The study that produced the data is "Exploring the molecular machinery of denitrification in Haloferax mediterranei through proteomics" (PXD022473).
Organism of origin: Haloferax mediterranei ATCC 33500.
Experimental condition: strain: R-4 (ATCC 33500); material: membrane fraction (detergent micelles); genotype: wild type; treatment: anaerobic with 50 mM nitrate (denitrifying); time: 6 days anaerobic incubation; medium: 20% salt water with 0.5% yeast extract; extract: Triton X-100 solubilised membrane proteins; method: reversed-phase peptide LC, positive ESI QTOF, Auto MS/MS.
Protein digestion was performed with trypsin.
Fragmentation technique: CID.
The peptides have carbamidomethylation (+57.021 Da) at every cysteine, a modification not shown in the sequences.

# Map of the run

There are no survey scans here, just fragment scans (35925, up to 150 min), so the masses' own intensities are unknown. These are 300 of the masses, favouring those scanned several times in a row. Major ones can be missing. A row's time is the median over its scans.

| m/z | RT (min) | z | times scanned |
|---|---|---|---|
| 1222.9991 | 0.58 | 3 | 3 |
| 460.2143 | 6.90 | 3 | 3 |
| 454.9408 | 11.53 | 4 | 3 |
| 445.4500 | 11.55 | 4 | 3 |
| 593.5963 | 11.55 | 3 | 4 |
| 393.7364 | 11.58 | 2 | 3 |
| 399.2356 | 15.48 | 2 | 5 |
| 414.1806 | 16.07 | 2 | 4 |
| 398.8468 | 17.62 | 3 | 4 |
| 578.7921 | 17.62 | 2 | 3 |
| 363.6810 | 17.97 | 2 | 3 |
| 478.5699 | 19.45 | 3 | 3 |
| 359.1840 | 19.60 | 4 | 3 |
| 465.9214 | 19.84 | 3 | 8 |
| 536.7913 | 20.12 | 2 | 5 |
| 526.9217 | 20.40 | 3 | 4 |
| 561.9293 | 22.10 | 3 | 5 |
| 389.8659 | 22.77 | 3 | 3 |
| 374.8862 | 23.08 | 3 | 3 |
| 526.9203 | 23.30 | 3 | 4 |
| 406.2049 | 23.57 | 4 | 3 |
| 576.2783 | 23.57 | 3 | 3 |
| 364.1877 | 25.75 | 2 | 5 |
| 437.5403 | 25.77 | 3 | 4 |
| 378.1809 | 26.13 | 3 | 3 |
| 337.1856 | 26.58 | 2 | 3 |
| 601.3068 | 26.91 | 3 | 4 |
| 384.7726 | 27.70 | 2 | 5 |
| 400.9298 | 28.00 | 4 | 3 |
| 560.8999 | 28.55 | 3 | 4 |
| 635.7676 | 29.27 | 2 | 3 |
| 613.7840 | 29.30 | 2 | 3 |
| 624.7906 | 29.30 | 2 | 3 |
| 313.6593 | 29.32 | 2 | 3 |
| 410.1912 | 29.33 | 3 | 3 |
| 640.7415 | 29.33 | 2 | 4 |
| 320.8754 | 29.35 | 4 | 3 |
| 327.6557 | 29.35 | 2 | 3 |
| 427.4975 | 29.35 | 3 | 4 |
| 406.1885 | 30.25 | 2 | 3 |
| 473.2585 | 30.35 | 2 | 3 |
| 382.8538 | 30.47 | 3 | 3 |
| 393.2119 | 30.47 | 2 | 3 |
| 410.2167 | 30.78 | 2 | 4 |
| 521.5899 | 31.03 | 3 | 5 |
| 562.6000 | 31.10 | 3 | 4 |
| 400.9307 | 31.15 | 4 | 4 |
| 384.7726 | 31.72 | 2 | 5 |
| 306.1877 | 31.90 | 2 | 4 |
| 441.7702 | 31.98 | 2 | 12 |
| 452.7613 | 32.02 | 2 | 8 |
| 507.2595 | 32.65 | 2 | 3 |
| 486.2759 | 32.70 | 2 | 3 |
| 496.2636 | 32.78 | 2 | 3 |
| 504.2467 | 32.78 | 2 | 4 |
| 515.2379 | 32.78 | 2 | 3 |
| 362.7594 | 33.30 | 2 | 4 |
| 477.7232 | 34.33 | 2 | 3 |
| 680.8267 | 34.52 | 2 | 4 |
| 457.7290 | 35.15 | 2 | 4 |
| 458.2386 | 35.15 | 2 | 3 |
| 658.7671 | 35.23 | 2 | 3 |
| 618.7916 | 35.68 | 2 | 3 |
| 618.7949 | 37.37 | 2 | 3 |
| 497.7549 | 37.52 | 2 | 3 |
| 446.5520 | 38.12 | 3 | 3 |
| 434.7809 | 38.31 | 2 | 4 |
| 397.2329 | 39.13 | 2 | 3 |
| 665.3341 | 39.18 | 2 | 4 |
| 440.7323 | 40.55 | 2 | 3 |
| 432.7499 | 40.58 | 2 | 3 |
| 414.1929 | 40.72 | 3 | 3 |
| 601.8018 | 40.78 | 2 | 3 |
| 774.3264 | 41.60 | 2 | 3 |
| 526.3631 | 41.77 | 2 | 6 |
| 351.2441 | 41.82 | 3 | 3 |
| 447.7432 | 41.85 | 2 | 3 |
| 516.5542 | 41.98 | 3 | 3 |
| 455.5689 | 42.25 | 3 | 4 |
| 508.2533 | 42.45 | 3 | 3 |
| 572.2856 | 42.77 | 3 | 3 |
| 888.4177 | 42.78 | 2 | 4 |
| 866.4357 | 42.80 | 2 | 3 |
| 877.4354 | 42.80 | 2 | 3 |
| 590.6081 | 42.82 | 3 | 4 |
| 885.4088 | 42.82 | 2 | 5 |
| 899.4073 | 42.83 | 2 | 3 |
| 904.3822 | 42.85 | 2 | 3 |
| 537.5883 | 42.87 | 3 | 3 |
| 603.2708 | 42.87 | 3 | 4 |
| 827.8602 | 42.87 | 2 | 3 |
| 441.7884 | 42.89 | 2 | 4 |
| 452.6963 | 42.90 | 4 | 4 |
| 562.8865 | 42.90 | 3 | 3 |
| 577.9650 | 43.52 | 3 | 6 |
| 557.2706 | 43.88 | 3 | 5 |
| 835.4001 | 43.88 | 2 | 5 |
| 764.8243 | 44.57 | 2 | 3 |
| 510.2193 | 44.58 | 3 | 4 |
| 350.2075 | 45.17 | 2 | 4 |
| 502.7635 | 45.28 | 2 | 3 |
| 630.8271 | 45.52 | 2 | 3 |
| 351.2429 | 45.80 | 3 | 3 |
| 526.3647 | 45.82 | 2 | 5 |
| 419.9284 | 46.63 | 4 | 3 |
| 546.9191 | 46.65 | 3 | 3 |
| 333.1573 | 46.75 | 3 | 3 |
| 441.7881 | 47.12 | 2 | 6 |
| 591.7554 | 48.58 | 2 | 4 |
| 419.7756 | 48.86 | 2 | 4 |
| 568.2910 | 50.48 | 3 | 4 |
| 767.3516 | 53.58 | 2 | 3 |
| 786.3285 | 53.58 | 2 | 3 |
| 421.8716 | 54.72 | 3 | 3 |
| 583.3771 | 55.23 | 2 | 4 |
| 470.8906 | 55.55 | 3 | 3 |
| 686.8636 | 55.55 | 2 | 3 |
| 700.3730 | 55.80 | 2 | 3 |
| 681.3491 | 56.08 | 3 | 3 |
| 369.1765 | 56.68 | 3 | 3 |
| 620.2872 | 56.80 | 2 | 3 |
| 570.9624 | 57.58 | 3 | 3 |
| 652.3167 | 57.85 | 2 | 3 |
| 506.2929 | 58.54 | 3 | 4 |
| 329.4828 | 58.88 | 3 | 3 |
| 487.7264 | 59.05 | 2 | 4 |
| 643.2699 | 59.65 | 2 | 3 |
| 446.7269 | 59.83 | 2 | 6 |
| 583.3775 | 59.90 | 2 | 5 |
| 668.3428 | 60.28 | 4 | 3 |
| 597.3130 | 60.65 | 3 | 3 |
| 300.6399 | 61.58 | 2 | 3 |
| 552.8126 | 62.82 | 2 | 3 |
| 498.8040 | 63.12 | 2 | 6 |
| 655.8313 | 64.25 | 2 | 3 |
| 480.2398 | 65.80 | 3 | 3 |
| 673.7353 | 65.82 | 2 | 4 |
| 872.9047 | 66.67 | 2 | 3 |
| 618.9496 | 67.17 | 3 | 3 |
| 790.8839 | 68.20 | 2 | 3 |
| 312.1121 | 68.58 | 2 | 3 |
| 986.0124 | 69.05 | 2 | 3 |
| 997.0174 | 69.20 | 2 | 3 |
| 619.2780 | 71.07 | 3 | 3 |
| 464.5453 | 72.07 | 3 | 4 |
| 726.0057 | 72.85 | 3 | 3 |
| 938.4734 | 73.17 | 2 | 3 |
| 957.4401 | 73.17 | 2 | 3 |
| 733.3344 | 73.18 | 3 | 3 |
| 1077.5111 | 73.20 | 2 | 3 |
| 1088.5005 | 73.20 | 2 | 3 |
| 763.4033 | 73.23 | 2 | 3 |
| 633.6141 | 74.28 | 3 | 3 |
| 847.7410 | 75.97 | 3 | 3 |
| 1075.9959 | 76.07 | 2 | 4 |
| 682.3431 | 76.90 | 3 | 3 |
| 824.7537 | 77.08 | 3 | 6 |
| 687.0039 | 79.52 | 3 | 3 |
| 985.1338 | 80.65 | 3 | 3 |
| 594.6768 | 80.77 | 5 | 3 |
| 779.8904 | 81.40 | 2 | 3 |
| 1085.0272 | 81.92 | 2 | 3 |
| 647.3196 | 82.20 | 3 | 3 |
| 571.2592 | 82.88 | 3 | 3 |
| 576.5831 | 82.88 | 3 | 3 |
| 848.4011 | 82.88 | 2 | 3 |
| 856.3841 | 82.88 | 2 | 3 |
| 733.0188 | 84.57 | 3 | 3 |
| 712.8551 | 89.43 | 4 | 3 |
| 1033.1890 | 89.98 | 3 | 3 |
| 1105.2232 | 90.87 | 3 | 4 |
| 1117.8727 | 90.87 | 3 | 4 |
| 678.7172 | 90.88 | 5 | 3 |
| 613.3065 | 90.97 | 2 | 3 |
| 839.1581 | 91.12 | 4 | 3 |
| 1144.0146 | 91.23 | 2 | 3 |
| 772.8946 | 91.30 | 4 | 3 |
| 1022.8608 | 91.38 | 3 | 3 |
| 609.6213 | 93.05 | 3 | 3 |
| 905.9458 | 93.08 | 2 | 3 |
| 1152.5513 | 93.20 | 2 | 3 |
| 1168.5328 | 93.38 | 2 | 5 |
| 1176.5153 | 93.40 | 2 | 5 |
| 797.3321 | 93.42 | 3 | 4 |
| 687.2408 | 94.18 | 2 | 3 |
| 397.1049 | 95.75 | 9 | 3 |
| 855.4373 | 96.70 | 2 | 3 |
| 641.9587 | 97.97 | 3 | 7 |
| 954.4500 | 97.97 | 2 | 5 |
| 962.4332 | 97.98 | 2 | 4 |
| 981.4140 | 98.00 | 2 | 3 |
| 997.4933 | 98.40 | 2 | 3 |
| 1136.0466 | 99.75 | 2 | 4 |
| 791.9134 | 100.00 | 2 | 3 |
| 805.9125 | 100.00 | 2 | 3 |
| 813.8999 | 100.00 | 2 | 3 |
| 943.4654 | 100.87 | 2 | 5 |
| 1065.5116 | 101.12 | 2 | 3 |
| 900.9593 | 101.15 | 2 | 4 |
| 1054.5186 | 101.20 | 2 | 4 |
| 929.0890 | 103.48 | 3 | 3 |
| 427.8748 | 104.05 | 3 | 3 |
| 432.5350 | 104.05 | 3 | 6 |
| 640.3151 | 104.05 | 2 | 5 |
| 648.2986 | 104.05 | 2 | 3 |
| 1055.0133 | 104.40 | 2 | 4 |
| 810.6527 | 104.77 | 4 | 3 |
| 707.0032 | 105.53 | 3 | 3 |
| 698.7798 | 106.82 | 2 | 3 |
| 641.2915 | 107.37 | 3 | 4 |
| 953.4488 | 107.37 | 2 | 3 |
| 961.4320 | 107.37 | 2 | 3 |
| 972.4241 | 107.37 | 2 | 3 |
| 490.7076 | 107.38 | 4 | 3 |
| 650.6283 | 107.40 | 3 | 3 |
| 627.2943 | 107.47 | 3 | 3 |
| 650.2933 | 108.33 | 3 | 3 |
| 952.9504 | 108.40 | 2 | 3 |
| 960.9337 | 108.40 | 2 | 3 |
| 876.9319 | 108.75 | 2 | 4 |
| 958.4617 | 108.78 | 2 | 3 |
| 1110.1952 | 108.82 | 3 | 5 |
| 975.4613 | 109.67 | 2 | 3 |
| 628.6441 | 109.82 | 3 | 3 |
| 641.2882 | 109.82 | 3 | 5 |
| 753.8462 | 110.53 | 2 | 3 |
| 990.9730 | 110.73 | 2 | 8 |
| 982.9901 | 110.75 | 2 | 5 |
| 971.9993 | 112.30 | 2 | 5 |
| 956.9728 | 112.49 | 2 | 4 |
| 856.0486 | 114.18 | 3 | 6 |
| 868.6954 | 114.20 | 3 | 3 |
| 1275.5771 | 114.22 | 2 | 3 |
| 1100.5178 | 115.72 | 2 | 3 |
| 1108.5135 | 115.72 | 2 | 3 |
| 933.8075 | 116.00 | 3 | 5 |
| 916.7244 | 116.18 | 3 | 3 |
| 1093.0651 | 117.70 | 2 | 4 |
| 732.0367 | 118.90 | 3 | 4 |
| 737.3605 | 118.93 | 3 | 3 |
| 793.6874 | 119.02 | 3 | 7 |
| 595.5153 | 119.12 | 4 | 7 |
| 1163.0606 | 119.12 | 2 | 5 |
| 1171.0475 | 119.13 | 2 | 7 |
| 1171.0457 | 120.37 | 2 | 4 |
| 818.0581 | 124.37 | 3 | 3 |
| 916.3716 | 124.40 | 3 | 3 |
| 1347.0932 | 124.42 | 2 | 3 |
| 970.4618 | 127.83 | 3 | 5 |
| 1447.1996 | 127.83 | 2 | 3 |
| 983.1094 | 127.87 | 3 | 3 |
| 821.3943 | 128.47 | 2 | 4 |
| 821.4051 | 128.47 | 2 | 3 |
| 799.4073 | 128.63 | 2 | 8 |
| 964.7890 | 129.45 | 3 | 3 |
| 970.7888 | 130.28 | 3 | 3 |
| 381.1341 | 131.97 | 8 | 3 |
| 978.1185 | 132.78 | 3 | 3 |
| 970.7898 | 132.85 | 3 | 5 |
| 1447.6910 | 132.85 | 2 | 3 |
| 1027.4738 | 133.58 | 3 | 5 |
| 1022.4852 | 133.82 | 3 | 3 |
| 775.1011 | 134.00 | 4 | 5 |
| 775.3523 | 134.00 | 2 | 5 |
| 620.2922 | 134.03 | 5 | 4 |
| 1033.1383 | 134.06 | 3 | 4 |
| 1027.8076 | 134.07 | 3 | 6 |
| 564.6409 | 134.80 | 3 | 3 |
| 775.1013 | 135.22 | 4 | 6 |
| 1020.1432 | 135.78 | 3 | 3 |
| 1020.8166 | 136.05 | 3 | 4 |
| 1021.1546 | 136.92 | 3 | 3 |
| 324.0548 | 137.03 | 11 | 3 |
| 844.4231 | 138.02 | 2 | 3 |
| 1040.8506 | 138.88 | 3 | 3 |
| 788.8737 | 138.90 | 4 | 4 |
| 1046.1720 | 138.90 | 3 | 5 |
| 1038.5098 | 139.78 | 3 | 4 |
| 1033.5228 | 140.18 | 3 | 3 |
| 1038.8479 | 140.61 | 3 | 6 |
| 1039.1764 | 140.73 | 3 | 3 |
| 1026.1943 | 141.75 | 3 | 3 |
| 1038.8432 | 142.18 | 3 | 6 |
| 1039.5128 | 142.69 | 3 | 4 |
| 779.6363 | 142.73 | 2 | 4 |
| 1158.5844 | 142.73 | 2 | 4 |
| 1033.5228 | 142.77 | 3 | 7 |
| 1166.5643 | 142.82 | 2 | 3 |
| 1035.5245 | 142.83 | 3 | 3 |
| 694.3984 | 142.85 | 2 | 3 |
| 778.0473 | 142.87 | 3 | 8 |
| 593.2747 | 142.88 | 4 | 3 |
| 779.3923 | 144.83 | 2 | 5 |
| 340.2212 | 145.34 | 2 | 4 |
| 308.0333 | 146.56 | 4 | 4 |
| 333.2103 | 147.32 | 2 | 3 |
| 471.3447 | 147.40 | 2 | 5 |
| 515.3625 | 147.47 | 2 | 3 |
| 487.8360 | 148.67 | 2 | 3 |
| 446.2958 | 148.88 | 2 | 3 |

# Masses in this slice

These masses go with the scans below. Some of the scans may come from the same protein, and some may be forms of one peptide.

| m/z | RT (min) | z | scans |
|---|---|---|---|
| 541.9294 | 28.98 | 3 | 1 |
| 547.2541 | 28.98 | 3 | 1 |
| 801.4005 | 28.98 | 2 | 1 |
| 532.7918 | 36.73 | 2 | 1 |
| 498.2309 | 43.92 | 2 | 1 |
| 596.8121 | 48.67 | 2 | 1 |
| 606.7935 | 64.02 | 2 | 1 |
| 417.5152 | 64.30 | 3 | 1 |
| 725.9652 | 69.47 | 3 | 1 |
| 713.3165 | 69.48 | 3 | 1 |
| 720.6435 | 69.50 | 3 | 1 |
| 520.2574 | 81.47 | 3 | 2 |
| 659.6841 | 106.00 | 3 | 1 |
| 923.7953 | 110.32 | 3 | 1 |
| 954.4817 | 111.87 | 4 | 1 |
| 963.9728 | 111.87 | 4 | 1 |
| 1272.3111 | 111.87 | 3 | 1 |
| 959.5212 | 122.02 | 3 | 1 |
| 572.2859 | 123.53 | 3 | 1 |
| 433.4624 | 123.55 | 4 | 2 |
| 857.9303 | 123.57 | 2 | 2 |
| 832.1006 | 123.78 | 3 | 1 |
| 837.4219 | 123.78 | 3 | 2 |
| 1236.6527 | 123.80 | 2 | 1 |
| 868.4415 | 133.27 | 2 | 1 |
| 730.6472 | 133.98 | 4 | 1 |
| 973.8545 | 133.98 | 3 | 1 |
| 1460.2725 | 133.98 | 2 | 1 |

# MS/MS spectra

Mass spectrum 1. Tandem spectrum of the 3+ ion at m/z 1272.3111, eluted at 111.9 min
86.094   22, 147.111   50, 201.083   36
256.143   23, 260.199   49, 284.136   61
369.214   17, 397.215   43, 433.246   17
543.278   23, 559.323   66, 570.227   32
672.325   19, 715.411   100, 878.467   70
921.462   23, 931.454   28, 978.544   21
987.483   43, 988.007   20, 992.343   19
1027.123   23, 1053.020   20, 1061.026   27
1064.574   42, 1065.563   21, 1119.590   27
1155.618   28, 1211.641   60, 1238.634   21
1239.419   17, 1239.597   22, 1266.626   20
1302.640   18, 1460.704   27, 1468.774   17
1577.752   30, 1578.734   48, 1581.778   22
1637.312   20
Ranked matches:
1. EATLQEANALAHEQAPWIFLNQQFSVYGVNNAIK	90%
Protein: ABC-type dipeptide/oligopeptide/nickel transport system, substrate binding protein (dppA, I3R7C1)
Ion assignments: 86.094 [imm(L/I)] | 147.111 [y1] | 201.083 [b2] | 260.199 [y2] | 397.215 [b4-H2O] | 543.278 [b5] | 559.323 [y5] | 672.325 [b6] | 715.411 [y7] | 878.467 [y8] | 987.483 [b18 2+] | 1061.026 [b19 2+] | 1064.574 [y10] | 1119.590 [y19 2+] | 1211.641 [y11] | 1238.634 [b22 2+] | 1266.626 [prec-NH3 3+] | 1302.640 [b23 2+] | 1460.704 [b26-NH3 2+] | 1577.752 [b15] | 1581.778 [y14]

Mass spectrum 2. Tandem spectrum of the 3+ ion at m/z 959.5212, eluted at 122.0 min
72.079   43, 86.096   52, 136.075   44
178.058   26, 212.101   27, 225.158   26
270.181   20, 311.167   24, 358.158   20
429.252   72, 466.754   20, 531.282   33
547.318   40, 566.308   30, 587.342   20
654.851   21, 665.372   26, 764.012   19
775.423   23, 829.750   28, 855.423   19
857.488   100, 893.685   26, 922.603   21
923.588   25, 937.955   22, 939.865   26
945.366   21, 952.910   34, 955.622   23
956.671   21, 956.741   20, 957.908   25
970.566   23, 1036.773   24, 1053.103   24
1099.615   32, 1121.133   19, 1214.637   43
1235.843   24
Ranked matches:
1. YLKDLEVAQAVVGYIDELPNVTATVR	90%
Protein: ABC-type dipeptide/oligopeptide/nickel transport system, substrate binding protein (dppA, I3R7C1)
Ion assignments: 72.079 [imm(V)] | 86.096 [imm(L/I)] | 136.075 [imm(Y)] | 270.181 [int AVV] | 358.158 [int DLE] | 429.252 [y8 2+] | 466.754 [b8 2+] | 547.318 [y5] | 566.308 [b10 2+] | 665.372 [b12 2+] | 775.423 [b14 2+] | 857.488 [y8] | 970.566 [y9] | 1099.615 [y10] | 1214.637 [y11]

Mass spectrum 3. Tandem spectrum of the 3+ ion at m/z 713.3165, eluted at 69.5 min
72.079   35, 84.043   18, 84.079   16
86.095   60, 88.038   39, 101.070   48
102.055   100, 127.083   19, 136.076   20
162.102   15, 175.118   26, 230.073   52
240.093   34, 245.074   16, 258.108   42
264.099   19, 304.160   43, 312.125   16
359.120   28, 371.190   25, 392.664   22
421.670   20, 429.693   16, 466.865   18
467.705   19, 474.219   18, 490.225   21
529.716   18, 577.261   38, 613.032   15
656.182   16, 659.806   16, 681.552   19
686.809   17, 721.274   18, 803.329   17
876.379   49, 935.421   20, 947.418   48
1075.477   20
Ranked matches:
1. NDEFDSLLEQAGNQSGEER	99%
Protein: ABC-type dipeptide/oligopeptide/nickel transport system, substrate binding protein (dppA, I3R7C1)
Ion assignments: 86.095 [imm(L/I)] | 101.070 [imm(Q)] | 102.055 [imm(E)] | 175.118 [y1] | 230.073 [b2] | 304.160 [y2] | 359.120 [b3] | 371.190 [int LEQ] | 429.693 [y8-H2O 2+] | 474.219 [y9 2+] | 490.225 [y4] | 577.261 [y5] | 803.329 [b7-H2O] | 876.379 [y8] | 947.418 [y9] | 1075.477 [y10]

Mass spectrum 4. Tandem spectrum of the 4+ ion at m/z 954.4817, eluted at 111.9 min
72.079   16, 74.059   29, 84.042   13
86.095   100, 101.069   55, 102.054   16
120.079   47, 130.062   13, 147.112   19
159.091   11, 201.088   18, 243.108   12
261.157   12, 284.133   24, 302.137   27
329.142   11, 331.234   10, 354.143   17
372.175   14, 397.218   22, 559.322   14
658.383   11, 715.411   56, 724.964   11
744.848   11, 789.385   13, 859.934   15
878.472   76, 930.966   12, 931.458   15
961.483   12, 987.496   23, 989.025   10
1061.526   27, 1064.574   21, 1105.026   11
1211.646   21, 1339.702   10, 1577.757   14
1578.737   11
Same neutral mass as scan 1, in a different charge state and at about the same time. Shared peaks include that scan's b15, b18 2+, y1, y5, y7, y8, y10 and y11.
Ranked matches:
1. EATLQEANALAHEQAPWIFLNQQFSVYGVNNAIK	90%
Protein: ABC-type dipeptide/oligopeptide/nickel transport system, substrate binding protein (dppA, I3R7C1)
Ion assignments: 72.079 [imm(V)] | 74.059 [y1 2+] | 86.095 [imm(L/I)] | 102.054 [a1] | 120.079 [imm(F)] | 147.112 [y1] | 159.091 [imm(W)] | 201.088 [b2] | 243.108 [int NQ] | 302.137 [b3] | 331.234 [y3] | 559.322 [y5] | 658.383 [y6] | 715.411 [y7] | 744.848 [b14-H2O 2+] | 789.385 [b15 2+] | 878.472 [y8] | 930.966 [b17 2+] | 987.496 [b18 2+] | 1064.574 [y10] | 1211.646 [y11] | 1339.702 [y12] | 1577.757 [b15]

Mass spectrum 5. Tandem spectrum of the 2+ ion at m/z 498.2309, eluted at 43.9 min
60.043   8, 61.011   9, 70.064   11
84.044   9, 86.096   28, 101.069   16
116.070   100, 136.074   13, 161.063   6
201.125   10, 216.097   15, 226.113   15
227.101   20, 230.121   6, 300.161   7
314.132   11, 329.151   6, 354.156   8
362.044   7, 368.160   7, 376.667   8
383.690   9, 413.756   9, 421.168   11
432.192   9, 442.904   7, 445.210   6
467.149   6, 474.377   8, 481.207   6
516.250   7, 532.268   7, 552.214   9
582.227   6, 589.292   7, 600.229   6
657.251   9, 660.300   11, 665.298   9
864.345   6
Ranked matches:
1. IDAYAMSQP	90%
Protein: ABC-type dipeptide/oligopeptide/nickel transport system, substrate binding protein (dppA, I3R7C1)
Ion assignments: 70.064 [imm(P)] | 84.044 [imm(Q-NH3)] | 86.096 [imm(L/I)] | 101.069 [imm(Q)] | 116.070 [y1] | 136.074 [imm(Y)] | 201.125 [a2] | 216.097 [int SQ] | 227.101 [y2-NH3] | 300.161 [b3] | 314.132 [y3-NH3] | 445.210 [b4-H2O] | 516.250 [b5-H2O] | 665.298 [b6] | 864.345 [y8-H2O]

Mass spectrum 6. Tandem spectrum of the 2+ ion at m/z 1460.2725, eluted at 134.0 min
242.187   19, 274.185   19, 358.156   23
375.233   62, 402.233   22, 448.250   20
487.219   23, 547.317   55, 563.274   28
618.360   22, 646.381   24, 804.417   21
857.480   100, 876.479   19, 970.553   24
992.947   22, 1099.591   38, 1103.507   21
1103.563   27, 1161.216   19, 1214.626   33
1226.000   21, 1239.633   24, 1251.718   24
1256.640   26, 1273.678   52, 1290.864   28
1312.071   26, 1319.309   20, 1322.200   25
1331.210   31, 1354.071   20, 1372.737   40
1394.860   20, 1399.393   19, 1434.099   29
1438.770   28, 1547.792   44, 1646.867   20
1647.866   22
Ranked matches:
1. [+43.0058]-YLKDLEVAQAVVGYIDELPNVTATVR	50%
2. YLK[+43.0058]DLEVAQAVVGYIDELPNVTATVR	30%
Protein: ABC-type dipeptide/oligopeptide/nickel transport system, substrate binding protein (dppA, I3R7C1), if the peptide is right
Ion assignments for the first candidate: 274.185 [y2] | 358.156 [int DLE] | 375.233 [y3] | 448.250 [b3] | 547.317 [y5] | 563.274 [b4] | 646.381 [y6] | 857.480 [y8] | 970.553 [y9] | 1099.591 [y10] | 1103.563 [b9] | 1214.626 [y11] | 1256.640 [b11-NH3] | 1273.678 [b11] | 1372.737 [b12] | 1547.792 [y14] | 1646.867 [y15] | 1647.866 [y15 M+1]

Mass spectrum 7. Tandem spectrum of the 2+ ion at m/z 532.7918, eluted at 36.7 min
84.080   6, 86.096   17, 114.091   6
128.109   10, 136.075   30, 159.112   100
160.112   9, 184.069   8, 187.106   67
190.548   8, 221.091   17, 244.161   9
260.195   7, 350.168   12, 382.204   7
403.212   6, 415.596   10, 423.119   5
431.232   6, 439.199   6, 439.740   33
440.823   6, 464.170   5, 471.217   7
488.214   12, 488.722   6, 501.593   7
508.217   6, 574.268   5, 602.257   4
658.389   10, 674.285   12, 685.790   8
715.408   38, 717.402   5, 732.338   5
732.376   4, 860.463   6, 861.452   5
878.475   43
Relative to scan 4, this peptide measures about 2750.33 Da lighter. Recurring here: that scan's y6, y7 and y8.
Ranked matches:
1. SVYGVNNAIK	60%
Protein: ABC-type dipeptide/oligopeptide/nickel transport system, substrate binding protein (dppA, I3R7C1), if the peptide is right
Ion assignments: 84.080 [imm(K-NH3)] | 86.096 [imm(L/I)] | 136.075 [imm(Y)] | 159.112 [a2] | 187.106 [b2] | 221.091 [int YG] | 260.195 [y2] | 350.168 [b3] | 431.232 [y8-NH3 2+] | 439.740 [y8 2+] | 658.389 [y6] | 715.408 [y7] | 861.452 [y8-NH3] | 878.475 [y8]

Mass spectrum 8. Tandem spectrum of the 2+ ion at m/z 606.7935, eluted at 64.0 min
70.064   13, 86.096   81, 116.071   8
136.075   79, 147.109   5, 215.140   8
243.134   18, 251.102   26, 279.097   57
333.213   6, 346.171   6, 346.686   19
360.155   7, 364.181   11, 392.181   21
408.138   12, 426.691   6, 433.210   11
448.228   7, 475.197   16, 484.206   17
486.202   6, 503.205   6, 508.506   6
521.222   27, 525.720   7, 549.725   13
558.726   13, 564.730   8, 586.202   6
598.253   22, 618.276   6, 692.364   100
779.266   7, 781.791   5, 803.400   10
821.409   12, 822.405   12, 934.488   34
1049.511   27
Ranked matches:
1. YDLEPFDSVK	99%
Protein: ABC-type dipeptide/oligopeptide/nickel transport system, substrate binding protein (dppA, I3R7C1)
Ion assignments: 70.064 [imm(P)] | 86.096 [imm(L/I)] | 136.075 [imm(Y)] | 215.140 [int LE-CO] | 243.134 [int LE] | 251.102 [a2] | 279.097 [b2] | 333.213 [y3] | 346.686 [y6 2+] | 360.155 [int PFD] | 364.181 [a3] | 392.181 [b3] | 521.222 [b4] | 618.276 [b5] | 692.364 [y6] | 803.400 [y7-H2O] | 821.409 [y7] | 822.405 [y7 M+1] | 934.488 [y8] | 1049.511 [y9]

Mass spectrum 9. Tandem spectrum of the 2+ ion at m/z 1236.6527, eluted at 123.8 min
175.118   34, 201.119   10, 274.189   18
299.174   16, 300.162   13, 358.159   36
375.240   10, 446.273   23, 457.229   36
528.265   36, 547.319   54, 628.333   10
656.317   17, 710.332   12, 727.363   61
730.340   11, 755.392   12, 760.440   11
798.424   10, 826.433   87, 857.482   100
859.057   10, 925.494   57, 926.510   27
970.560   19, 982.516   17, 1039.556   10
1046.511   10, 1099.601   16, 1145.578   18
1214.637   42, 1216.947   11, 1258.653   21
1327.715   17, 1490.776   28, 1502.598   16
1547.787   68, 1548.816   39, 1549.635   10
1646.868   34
Relative to scan 2, this peptide measures about 404.25 Da lighter. Shared peaks include scan 2's y5, y8, y9, y10 and y11.
Ranked matches:
1. DLEVAQAVVGYIDELPNVTATVR	99%
Protein: ABC-type dipeptide/oligopeptide/nickel transport system, substrate binding protein (dppA, I3R7C1)
Ion assignments: 175.118 [y1] | 274.189 [y2] | 358.159 [b3] | 375.240 [y3] | 446.273 [y4] | 457.229 [b4] | 528.265 [b5] | 547.319 [y5] | 656.317 [b6] | 710.332 [b7-NH3] | 727.363 [b7] | 760.440 [y7] | 826.433 [b8] | 857.482 [y8] | 925.494 [b9] | 970.560 [y9] | 982.516 [b10] | 1099.601 [y10] | 1145.578 [b11] | 1214.637 [y11] | 1258.653 [b12] | 1327.715 [y12] | 1490.776 [y13] | 1547.787 [y14] | 1646.868 [y15]

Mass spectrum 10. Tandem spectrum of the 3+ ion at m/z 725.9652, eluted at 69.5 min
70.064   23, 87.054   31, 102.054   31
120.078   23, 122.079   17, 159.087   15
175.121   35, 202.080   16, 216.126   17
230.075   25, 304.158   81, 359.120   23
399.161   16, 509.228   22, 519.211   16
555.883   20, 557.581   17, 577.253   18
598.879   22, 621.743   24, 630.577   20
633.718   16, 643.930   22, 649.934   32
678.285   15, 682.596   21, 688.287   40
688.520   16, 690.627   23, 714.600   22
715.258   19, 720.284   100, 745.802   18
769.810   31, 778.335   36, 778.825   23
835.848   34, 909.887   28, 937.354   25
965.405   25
Compared with scan 3, the neutral mass is about 37.95 Da heavier. Recurring here: that scan's b2, b3, y1, y2 and y5.
Ranked matches:
1. NDEFDSLLEQAGNQSGEER + a calcium ion in place of two protons (+37.947 Da) (site open)	90%
Protein: ABC-type dipeptide/oligopeptide/nickel transport system, substrate binding protein (dppA, I3R7C1)
Ion assignments: 87.054 [a1] | 102.054 [imm(E)] | 175.121 [y1] | 202.080 [a2] | 230.075 [b2] | 304.158 [y2] | 359.120 [b3] | 577.253 [y5] | 621.743 [y11 2+] | 678.285 [y12 2+] | 688.287 [y6-NH3] | 720.284 [prec-NH3 3+] | 769.810 [y14-NH3 2+] | 778.335 [y14 2+] | 835.848 [y15 2+] | 965.405 [y17-NH3 2+]

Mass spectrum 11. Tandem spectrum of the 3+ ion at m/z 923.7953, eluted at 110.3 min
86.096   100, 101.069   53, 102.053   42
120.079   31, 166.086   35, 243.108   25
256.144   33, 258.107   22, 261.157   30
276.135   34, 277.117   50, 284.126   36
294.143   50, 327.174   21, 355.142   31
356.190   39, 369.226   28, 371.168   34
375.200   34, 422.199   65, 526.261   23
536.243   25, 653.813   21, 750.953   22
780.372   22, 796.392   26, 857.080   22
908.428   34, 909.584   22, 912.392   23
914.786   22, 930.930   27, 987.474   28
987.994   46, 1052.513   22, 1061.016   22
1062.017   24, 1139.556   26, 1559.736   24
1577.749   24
Compared with scan 1, the neutral mass is about 1045.55 Da lighter. Shared peaks include that scan's b15, b18 2+ and b19 2+. Shifted by that mass: that scan's y14 to 536.243 (y4 here).
Ranked matches:
1. EATLQEANALAHEQAPWIFLNQQF	90%
Protein: ABC-type dipeptide/oligopeptide/nickel transport system, substrate binding protein (dppA, I3R7C1)
Ion assignments: 86.096 [imm(L/I)] | 101.069 [imm(Q)] | 102.053 [a1] | 120.079 [imm(F)] | 166.086 [y1] | 243.108 [int NQ] | 258.107 [int QE] | 261.157 [int IF] | 277.117 [y2-NH3] | 284.126 [b3-H2O] | 294.143 [y2] | 356.190 [int LNQ] | 371.168 [int NQQ] | 375.200 [int FLN] | 422.199 [y3] | 536.243 [y4] | 780.372 [b15-H2O 2+] | 796.392 [y6] | 930.930 [b17 2+] | 987.474 [b18 2+] | 1052.513 [b19-NH3 2+] | 1061.016 [b19 2+] | 1559.736 [b15-H2O] | 1577.749 [b15]

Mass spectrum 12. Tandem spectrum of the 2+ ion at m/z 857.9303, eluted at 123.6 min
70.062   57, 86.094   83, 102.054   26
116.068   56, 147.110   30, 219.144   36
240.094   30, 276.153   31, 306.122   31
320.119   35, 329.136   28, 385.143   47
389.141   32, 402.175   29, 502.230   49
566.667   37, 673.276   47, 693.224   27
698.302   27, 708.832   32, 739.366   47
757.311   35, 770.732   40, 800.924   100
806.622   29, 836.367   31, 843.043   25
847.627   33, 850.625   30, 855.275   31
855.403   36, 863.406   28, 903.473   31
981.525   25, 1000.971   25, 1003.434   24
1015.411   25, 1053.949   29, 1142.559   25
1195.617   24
Ranked matches:
1. DFGSLVDELLAGSIEK and a sodium ion in place of a proton (+21.982 Da), position not fixed by the fragments	40%
Protein: ABC-type dipeptide/oligopeptide/nickel transport system, substrate binding protein (dppA, I3R7C1), if the peptide is right
Ion assignments: 86.094 [imm(L/I)] | 102.054 [imm(E)] | 320.119 [b3] | 389.141 [b4-H2O] | 502.230 [b5-H2O] | 981.525 [y9] | 1142.559 [b11-H2O] | 1195.617 [y11]

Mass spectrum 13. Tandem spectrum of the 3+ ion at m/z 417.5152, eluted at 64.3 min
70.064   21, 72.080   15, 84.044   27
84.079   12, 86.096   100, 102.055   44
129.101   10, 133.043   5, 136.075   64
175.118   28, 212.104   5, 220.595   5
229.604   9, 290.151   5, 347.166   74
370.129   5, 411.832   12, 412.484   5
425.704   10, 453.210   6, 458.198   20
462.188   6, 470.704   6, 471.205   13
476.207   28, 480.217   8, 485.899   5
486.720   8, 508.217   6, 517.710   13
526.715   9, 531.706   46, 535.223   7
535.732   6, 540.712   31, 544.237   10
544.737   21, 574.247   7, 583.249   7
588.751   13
Ranked matches: unknown

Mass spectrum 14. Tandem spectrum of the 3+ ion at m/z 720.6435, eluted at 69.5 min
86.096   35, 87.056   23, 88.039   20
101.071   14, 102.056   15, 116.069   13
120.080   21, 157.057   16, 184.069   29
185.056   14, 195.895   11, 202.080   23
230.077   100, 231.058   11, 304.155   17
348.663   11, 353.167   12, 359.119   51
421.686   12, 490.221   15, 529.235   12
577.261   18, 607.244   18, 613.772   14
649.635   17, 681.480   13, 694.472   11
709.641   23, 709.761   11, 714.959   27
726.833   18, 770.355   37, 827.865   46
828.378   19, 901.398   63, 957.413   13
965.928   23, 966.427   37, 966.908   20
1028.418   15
Ranked matches:
1. NDEFDSLLEQAGNQSGEER + a sodium ion in place of a proton (+21.982 Da) (site open)	40%
Protein: ABC-type dipeptide/oligopeptide/nickel transport system, substrate binding protein (dppA, I3R7C1), if the peptide is right
Ion assignments: 86.096 [imm(L/I)] | 87.056 [a1] | 88.039 [imm(D)] | 101.071 [imm(Q)] | 102.056 [imm(E)] | 120.080 [imm(F)] | 202.080 [a2] | 230.077 [b2] | 353.167 [y6 2+] | 359.119 [b3] | 490.221 [y4] | 529.235 [y10-H2O 2+] | 577.261 [y5] | 714.959 [prec-NH3 3+] | 726.833 [y13 2+] | 770.355 [y14 2+] | 827.865 [y15 2+] | 901.398 [y16 2+] | 957.413 [y17-NH3 2+] | 965.928 [y17 2+] | 966.427 [y17 2+ M+1]

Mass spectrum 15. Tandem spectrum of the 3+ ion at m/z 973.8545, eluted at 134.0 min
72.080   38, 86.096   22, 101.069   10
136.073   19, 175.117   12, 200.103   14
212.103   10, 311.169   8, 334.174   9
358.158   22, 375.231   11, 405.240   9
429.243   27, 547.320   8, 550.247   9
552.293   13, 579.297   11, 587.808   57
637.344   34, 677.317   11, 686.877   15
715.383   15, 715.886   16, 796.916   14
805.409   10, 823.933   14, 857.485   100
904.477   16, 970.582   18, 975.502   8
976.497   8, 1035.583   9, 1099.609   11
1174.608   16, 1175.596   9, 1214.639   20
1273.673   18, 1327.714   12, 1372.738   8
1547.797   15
Compared with scan 2, the neutral mass is about 43.00 Da heavier. Recurring here: that scan's y5, y8, y8 2+, y9, y10 and y11. Moved by the same mass, divided by the ion's charge: scan 2's b10 2+ to 587.808, b12 2+ to 686.877, b14 2+ to 796.916.
Ranked matches:
1. [+43.0058]-YLKDLEVAQAVVGYIDELPNVTATVR	55%
Protein: ABC-type dipeptide/oligopeptide/nickel transport system, substrate binding protein (dppA, I3R7C1), if the peptide is right
Ion assignments: 72.080 [imm(V)] | 86.096 [imm(L/I)] | 136.073 [imm(Y)] | 175.117 [y1] | 200.103 [int AQ] | 212.103 [int PN] | 311.169 [int PNV] | 334.174 [int GYI] | 358.158 [int DLE] | 375.231 [y3] | 429.243 [y8 2+] | 547.320 [y5] | 552.293 [b9 2+] | 579.297 [b10-NH3 2+] | 587.808 [b10 2+] | 637.344 [b11 2+] | 686.877 [b12 2+] | 715.383 [b13 2+] | 715.886 [b13 2+ M+1] | 796.916 [b14 2+] | 805.409 [b6] | 823.933 [y15 2+] | 857.485 [y8] | 904.477 [b7] | 970.582 [y9] | 975.502 [b8] | 1099.609 [y10] | 1174.608 [b10] | 1214.639 [y11] | 1273.673 [b11] | 1327.714 [y12] | 1372.738 [b12] | 1547.797 [y14]

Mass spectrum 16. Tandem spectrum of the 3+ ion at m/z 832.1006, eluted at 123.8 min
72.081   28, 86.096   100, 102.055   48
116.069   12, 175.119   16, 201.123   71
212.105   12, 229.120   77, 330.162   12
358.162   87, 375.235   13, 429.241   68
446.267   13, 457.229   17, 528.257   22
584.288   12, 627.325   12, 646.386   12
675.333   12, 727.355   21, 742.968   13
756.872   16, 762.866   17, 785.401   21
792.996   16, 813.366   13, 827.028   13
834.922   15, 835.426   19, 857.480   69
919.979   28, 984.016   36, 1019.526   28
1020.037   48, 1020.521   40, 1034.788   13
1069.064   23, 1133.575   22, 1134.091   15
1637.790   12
Relative to scan 9, this peptide measures about 21.99 Da heavier. The peaks in common include scan 9's b3, b4, b5, b7, y1, y3, y4 and y8.
Ranked matches:
1. DLEVAQAVVGYIDELPNVTATVR, carrying a sodium ion in place of a proton (+21.982 Da) at an undetermined site	90%
Protein: ABC-type dipeptide/oligopeptide/nickel transport system, substrate binding protein (dppA, I3R7C1)
Ion assignments: 72.081 [imm(V)] | 86.096 [imm(L/I)] | 102.055 [imm(E)] | 175.119 [y1] | 201.123 [a2] | 229.120 [b2] | 330.162 [a3] | 358.162 [b3] | 375.235 [y3] | 429.241 [y8 2+] | 446.267 [y4] | 457.229 [b4] | 528.257 [b5] | 646.386 [y6] | 727.355 [b7] | 756.872 [y13 2+] | 785.401 [y14 2+] | 834.922 [y15 2+] | 835.426 [y15 2+ M+1] | 857.480 [y8] | 919.979 [y17 2+] | 984.016 [y18 2+] | 1019.526 [y19 2+] | 1020.037 [y19 2+ M+1] | 1069.064 [y20 2+] | 1133.575 [y21 2+] | 1637.790 [b15]

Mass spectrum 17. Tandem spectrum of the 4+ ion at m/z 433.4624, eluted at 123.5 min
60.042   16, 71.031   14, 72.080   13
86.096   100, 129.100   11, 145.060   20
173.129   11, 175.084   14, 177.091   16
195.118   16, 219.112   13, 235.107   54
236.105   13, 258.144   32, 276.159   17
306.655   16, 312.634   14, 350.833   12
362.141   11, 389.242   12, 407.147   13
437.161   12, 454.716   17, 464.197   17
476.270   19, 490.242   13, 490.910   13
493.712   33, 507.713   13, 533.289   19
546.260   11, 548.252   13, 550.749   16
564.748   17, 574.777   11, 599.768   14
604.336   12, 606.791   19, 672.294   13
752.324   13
Ranked matches:
1. DFGSLVDELLAGSIEK with a potassium ion in place of a proton (+37.956 Da) (unlocalised)	40%
Protein: ABC-type dipeptide/oligopeptide/nickel transport system, substrate binding protein (dppA, I3R7C1), if the peptide is right
Ion assignments: 72.080 [imm(V)] | 86.096 [imm(L/I)] | 235.107 [a2] | 258.144 [y2-H2O] | 276.159 [y2] | 389.242 [y3] | 476.270 [y4] | 533.289 [y5] | 548.252 [y10-NH3 2+] | 604.336 [y6]

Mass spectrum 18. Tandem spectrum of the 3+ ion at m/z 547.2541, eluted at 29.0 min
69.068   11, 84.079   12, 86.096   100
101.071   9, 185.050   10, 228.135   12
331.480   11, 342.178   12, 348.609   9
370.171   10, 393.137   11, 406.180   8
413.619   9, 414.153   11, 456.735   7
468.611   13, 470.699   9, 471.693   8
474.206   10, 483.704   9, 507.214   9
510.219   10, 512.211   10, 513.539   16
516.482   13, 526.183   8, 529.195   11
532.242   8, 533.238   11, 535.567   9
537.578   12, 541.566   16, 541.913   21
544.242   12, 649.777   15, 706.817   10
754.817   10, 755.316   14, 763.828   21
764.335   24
Ranked matches: no peptide assigned

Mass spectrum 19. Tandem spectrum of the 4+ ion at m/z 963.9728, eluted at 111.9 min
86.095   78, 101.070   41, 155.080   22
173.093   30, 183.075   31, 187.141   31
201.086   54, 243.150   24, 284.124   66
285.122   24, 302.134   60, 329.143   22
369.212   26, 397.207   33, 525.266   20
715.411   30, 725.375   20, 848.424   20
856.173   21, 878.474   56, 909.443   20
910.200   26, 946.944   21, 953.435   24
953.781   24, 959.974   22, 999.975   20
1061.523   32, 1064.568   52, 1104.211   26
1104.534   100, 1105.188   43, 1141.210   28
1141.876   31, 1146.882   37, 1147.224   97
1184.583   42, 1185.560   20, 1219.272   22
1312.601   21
Ranked matches:
1. EATLQEANALAHEQAPWIFLNQQFSVYGVNNAIK with a calcium ion in place of two protons (+37.947 Da); the site is not settled	40%
Protein: ABC-type dipeptide/oligopeptide/nickel transport system, substrate binding protein (dppA, I3R7C1), if the peptide is right
Ion assignments: 86.095 [imm(L/I)] | 101.070 [imm(Q)] | 173.093 [a2] | 183.075 [b2-H2O] | 201.086 [b2] | 284.124 [b3-H2O] | 302.134 [b3] | 329.143 [int QEA] | 397.207 [b4-H2O] | 525.266 [b5-H2O] | 715.411 [y7] | 725.375 [y13-H2O 2+] | 878.474 [y8] | 1064.568 [y10] | 1104.211 [y29 3+] | 1146.882 [y30 3+] | 1147.224 [y30 3+ M+1] | 1184.583 [y31 3+] | 1312.601 [b23-H2O 2+]

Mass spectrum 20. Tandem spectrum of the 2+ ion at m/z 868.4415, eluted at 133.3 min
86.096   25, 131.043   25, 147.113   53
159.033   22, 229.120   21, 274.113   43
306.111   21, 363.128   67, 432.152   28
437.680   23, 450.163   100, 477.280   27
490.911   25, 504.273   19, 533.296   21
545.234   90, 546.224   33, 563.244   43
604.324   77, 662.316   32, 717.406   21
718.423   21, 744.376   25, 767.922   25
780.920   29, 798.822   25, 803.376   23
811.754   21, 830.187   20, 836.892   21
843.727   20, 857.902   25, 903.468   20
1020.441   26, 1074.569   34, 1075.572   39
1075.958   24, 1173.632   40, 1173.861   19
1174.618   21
Ranked matches:
1. [+43.0058]-DFGSLVDELLAGSIEK	90%
Protein: ABC-type dipeptide/oligopeptide/nickel transport system, substrate binding protein (dppA, I3R7C1)
Ion assignments: 86.096 [imm(L/I)] | 131.043 [a1] | 147.113 [y1] | 306.111 [b2] | 363.128 [b3] | 432.152 [b4-H2O] | 450.163 [b4] | 533.296 [y5] | 545.234 [b5-H2O] | 563.244 [b5] | 604.324 [y6] | 662.316 [b6] | 717.406 [y7] | 780.920 [y15-NH3 2+] | 1074.569 [y10] | 1075.572 [y10 M+1] | 1173.632 [y11]

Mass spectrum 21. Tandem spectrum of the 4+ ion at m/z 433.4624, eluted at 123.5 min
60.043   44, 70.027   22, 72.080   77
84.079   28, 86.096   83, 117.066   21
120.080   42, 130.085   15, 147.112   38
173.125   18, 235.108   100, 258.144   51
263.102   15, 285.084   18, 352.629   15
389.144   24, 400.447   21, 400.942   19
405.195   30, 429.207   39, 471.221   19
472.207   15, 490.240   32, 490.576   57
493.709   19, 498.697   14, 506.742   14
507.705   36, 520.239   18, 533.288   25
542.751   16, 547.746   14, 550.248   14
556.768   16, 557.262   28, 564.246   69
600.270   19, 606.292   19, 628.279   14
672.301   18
Ranked matches:
1. DFGSLVDELLAGSIEK plus a potassium ion in place of a proton (+37.956 Da), site not determined	40%
Protein: ABC-type dipeptide/oligopeptide/nickel transport system, substrate binding protein (dppA, I3R7C1), if the peptide is right
Ion assignments: 60.043 [imm(S)] | 72.080 [imm(V)] | 84.079 [imm(K-NH3)] | 86.096 [imm(L/I)] | 120.080 [imm(F)] | 130.085 [y1-NH3] | 147.112 [y1] | 235.108 [a2] | 258.144 [y2-H2O] | 263.102 [b2] | 389.144 [b4-H2O] | 429.207 [prec-NH3 4+] | 520.239 [b5] | 533.288 [y5] | 556.768 [y10 2+] | 606.292 [y11 2+]

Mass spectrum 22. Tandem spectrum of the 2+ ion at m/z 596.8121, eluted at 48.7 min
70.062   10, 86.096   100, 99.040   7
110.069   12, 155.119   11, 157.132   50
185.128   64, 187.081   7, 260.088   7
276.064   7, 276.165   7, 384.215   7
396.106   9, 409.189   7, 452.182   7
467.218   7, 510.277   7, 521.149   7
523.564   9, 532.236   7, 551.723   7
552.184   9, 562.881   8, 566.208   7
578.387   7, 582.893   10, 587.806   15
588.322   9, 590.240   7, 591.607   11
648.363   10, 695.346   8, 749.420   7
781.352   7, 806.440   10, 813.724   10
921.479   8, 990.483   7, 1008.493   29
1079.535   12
Ranked matches:
1. LASDGTLTTWK	99%
Protein: ABC-type dipeptide/oligopeptide/nickel transport system, substrate binding protein (dppA, I3R7C1)
Ion assignments: 86.096 [imm(L/I)] | 157.132 [a2] | 185.128 [b2] | 260.088 [int SDG] | 587.806 [prec-H2O 2+] | 648.363 [y5] | 749.420 [y6] | 806.440 [y7] | 990.483 [y9-H2O] | 1008.493 [y9] | 1079.535 [y10]

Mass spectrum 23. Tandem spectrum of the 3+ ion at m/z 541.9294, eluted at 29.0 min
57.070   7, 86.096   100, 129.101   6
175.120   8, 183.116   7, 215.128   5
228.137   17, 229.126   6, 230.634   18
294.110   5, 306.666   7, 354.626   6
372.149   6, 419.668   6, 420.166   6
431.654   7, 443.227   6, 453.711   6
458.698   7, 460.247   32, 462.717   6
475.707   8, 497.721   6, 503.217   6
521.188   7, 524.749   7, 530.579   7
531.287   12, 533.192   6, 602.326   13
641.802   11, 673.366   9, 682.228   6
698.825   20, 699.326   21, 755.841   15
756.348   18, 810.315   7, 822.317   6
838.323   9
Ranked matches:
1. INNSDNASIAAAPSTR plus a sodium ion in place of a proton (+21.982 Da), site not determined	90%
Protein: ABC-type dipeptide/oligopeptide/nickel transport system, substrate binding protein (dppA, I3R7C1)
Ion assignments: 86.096 [imm(L/I)] | 175.120 [y1] | 228.137 [b2] | 443.227 [y4-NH3] | 460.247 [y4] | 531.287 [y5] | 602.326 [y6] | 641.802 [y13 2+] | 673.366 [y7] | 698.825 [y14 2+] | 699.326 [y14 2+ M+1] | 755.841 [y15 2+] | 756.348 [y15 2+ M+1] | 838.323 [b8]

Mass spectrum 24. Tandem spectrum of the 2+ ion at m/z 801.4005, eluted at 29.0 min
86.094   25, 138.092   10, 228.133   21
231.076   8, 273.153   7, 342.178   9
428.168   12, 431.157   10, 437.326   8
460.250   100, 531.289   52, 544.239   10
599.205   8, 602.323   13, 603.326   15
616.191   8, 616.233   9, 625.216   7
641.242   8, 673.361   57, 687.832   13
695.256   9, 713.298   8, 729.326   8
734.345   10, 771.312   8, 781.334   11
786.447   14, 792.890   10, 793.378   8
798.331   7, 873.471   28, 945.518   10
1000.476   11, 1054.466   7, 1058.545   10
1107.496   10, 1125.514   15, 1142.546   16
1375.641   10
Against scan 23, the neutral mass is about 21.98 Da lighter. Shared peaks include that scan's b2, y4, y5, y6 and y7. Shifted by that mass, divided by the ion's charge: that scan's y14 2+ to 687.832.
Ranked matches:
1. INNSDNASIAAAPSTR	99%
Protein: ABC-type dipeptide/oligopeptide/nickel transport system, substrate binding protein (dppA, I3R7C1)
Ion assignments: 86.094 [imm(L/I)] | 228.133 [b2] | 342.178 [b3] | 460.250 [y4] | 531.289 [y5] | 544.239 [b5] | 602.323 [y6] | 641.242 [b6-NH3] | 673.361 [y7] | 687.832 [y14 2+] | 729.326 [b7] | 786.447 [y8] | 792.890 [prec-NH3 2+] | 798.331 [b8-H2O] | 873.471 [y9] | 1000.476 [b10] | 1054.466 [b11-NH3] | 1058.545 [y11] | 1125.514 [b12-NH3] | 1142.546 [b12]

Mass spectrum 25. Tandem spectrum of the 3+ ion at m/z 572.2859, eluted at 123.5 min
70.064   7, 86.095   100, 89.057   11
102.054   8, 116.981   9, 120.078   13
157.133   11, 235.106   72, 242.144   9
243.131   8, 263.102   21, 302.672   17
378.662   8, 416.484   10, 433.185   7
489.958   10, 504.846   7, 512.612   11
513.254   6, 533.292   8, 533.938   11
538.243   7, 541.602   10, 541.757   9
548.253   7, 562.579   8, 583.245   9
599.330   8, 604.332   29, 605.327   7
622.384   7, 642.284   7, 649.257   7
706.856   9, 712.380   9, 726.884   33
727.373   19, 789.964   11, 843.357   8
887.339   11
Ranked matches: no peptide assigned

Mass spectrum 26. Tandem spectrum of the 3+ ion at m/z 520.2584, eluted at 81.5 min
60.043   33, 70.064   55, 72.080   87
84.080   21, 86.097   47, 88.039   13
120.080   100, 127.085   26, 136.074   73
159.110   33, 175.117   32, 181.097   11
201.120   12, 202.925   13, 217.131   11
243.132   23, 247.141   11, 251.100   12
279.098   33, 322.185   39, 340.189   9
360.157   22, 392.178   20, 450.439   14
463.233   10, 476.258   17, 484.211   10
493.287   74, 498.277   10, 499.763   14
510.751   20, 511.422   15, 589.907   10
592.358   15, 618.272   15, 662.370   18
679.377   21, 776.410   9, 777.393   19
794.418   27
Against scan 8, the neutral mass is about 346.18 Da heavier. Recurring here: scan 8's b2, b3 and b5.
Ranked matches:
1. YDLEPFDSVK[+43.0058]FR	90%
Protein: ABC-type dipeptide/oligopeptide/nickel transport system, substrate binding protein (dppA, I3R7C1)
Ion assignments: 60.043 [imm(S)] | 70.064 [imm(P)] | 72.080 [imm(V)] | 86.097 [imm(L/I)] | 88.039 [imm(D)] | 120.080 [imm(F)] | 136.074 [imm(Y)] | 175.117 [y1] | 243.132 [int LE] | 251.100 [a2] | 279.098 [b2] | 322.185 [y2] | 340.189 [y5 2+] | 392.178 [b3] | 476.258 [y3-NH3] | 493.287 [y3] | 592.358 [y4] | 618.272 [b5] | 662.370 [y5-NH3] | 679.377 [y5] | 776.410 [y6-H2O] | 777.393 [y6-NH3] | 794.418 [y6]

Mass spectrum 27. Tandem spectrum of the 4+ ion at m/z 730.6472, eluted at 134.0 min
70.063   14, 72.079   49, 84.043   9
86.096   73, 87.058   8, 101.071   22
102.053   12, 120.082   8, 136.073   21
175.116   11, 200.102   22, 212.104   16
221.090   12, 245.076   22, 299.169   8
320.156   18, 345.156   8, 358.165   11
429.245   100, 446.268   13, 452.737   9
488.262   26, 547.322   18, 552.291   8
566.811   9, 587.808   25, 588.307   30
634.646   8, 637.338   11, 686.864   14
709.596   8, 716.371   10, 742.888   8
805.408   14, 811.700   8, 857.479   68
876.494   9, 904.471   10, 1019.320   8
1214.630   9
Compared with scan 2, the neutral mass is about 43.02 Da heavier. Shared peaks include that scan's y5, y8, y8 2+ and y11. Moved by the same mass, divided by the ion's charge: scan 2's b8 2+ to 488.262, b10 2+ to 587.808, b12 2+ to 686.864.
Ranked matches:
1. [+43.0058]-YLKDLEVAQAVVGYIDELPNVTATVR	75%
Protein: ABC-type dipeptide/oligopeptide/nickel transport system, substrate binding protein (dppA, I3R7C1), if the peptide is right
Ion assignments: 70.063 [imm(P)] | 72.079 [imm(V)] | 84.043 [imm(E-H2O)] | 86.096 [imm(L/I)] | 101.071 [imm(Q)] | 102.053 [imm(E)] | 136.073 [imm(Y)] | 175.116 [y1] | 200.102 [int AQ] | 212.104 [int PN] | 221.090 [int GY] | 245.076 [int DE] | 299.169 [int VAQ] | 320.156 [b2] | 429.245 [y8 2+] | 446.268 [y4] | 452.737 [b7 2+] | 488.262 [b8 2+] | 547.322 [y5] | 552.291 [b9 2+] | 587.808 [b10 2+] | 588.307 [b10 2+ M+1] | 637.338 [b11 2+] | 686.864 [b12 2+] | 805.408 [b6] | 857.479 [y8] | 904.471 [b7] | 1214.630 [y11]

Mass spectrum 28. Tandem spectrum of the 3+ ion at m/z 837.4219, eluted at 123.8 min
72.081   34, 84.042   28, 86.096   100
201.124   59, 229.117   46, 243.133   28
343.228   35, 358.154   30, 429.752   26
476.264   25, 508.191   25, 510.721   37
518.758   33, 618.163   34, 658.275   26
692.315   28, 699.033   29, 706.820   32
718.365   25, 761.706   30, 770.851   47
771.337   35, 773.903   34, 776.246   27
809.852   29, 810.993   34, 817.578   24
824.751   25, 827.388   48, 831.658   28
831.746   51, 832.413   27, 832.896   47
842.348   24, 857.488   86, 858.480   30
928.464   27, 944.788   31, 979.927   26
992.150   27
Ranked matches: none found

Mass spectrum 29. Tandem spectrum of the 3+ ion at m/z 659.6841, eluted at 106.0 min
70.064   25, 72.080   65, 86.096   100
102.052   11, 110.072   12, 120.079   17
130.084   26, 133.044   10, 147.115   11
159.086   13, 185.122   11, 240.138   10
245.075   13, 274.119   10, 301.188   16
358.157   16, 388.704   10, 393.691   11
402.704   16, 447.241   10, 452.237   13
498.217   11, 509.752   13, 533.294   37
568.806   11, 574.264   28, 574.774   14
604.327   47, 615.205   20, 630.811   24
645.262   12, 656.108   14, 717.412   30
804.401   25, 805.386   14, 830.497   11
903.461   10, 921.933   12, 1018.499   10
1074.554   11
Against scan 20, the neutral mass is about 241.16 Da heavier. Recurring here: that scan's y1, y5, y6, y7 and y10. Moved by the same mass: scan 20's b5 to 804.401 (b7 here), b6 to 903.461 (b8 here).
Ranked matches:
1. QRDFGSLVDELLAGSIEK	90%
Protein: ABC-type dipeptide/oligopeptide/nickel transport system, substrate binding protein (dppA, I3R7C1)
Ion assignments: 72.080 [imm(V)] | 86.096 [imm(L/I)] | 120.079 [imm(F)] | 147.115 [y1] | 245.075 [int DE] | 393.691 [b7-H2O 2+] | 402.704 [b7 2+] | 452.237 [b8 2+] | 509.752 [b9 2+] | 533.294 [y5] | 574.264 [b10 2+] | 604.327 [y6] | 630.811 [b11 2+] | 717.412 [y7] | 804.401 [b7] | 830.497 [y8] | 903.461 [b8] | 1018.499 [b9] | 1074.554 [y10]

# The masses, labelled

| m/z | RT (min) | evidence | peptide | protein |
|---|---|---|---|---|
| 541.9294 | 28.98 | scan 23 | INNSDNASIAAAPSTR plus a sodium ion in place of a proton (+21.982 Da), site not determined | dppA |
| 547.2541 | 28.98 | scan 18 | unknown | - |
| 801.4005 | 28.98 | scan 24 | INNSDNASIAAAPSTR | dppA |
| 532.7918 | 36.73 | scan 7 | SVYGVNNAIK (uncertain) | dppA, if the peptide is right |
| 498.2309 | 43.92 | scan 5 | IDAYAMSQP | dppA |
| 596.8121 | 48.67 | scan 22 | LASDGTLTTWK | dppA |
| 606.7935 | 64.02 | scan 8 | YDLEPFDSVK | dppA |
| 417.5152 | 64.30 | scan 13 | unknown | - |
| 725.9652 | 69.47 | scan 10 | NDEFDSLLEQAGNQSGEER and a calcium ion in place of two protons (+37.947 Da), position not fixed by the fragments | dppA |
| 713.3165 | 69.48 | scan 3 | NDEFDSLLEQAGNQSGEER | dppA |
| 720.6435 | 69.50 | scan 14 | NDEFDSLLEQAGNQSGEER with a sodium ion in place of a proton (+21.982 Da) (unlocalised) (only a guess) | dppA, if the peptide is right |
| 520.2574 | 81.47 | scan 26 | YDLEPFDSVK[+43.0058]FR | dppA |
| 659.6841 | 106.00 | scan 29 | QRDFGSLVDELLAGSIEK | dppA |
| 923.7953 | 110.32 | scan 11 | EATLQEANALAHEQAPWIFLNQQF | dppA |
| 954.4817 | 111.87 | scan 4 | EATLQEANALAHEQAPWIFLNQQFSVYGVNNAIK | dppA |
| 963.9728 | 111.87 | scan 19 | EATLQEANALAHEQAPWIFLNQQFSVYGVNNAIK with a calcium ion in place of two protons (+37.947 Da) (unlocalised) (only a guess) | dppA, if the peptide is right |
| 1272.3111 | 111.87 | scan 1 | EATLQEANALAHEQAPWIFLNQQFSVYGVNNAIK | dppA |
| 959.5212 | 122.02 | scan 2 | YLKDLEVAQAVVGYIDELPNVTATVR | dppA |
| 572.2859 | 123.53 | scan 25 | unknown | - |
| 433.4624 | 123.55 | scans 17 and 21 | DFGSLVDELLAGSIEK plus a potassium ion in place of a proton (+37.956 Da), site not determined (only a guess) | dppA, if the peptide is right |
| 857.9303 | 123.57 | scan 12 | DFGSLVDELLAGSIEK and a sodium ion in place of a proton (+21.982 Da), position not fixed by the fragments (only a guess) | dppA, if the peptide is right |
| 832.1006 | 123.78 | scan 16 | DLEVAQAVVGYIDELPNVTATVR + a sodium ion in place of a proton (+21.982 Da) (site open) | dppA |
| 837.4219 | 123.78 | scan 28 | unknown | - |
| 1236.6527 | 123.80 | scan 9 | DLEVAQAVVGYIDELPNVTATVR | dppA |
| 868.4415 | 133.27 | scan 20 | [+43.0058]-DFGSLVDELLAGSIEK | dppA |
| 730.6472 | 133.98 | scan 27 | [+43.0058]-YLKDLEVAQAVVGYIDELPNVTATVR (uncertain) | dppA, if the peptide is right |
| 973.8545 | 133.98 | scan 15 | [+43.0058]-YLKDLEVAQAVVGYIDELPNVTATVR (uncertain) | dppA, if the peptide is right |
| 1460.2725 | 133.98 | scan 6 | [+43.0058]-YLKDLEVAQAVVGYIDELPNVTATVR (only a guess) | dppA, if the peptide is right |

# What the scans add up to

- Scans 1, 2, 3, 4, 5, 8, 9, 10, 11, 16, 20, 22, 23, 24, 26 and 29: 12 peptides of ABC-type dipeptide/oligopeptide/nickel transport system, substrate binding protein (dppA, I3R7C1). These scans cover residues 288-303, 311-322, 394-437, 461-524 and 533-541 of its 541 residues. Scans 6, 7, 12, 14, 15, 17, 19, 21 and 27 may belong here too.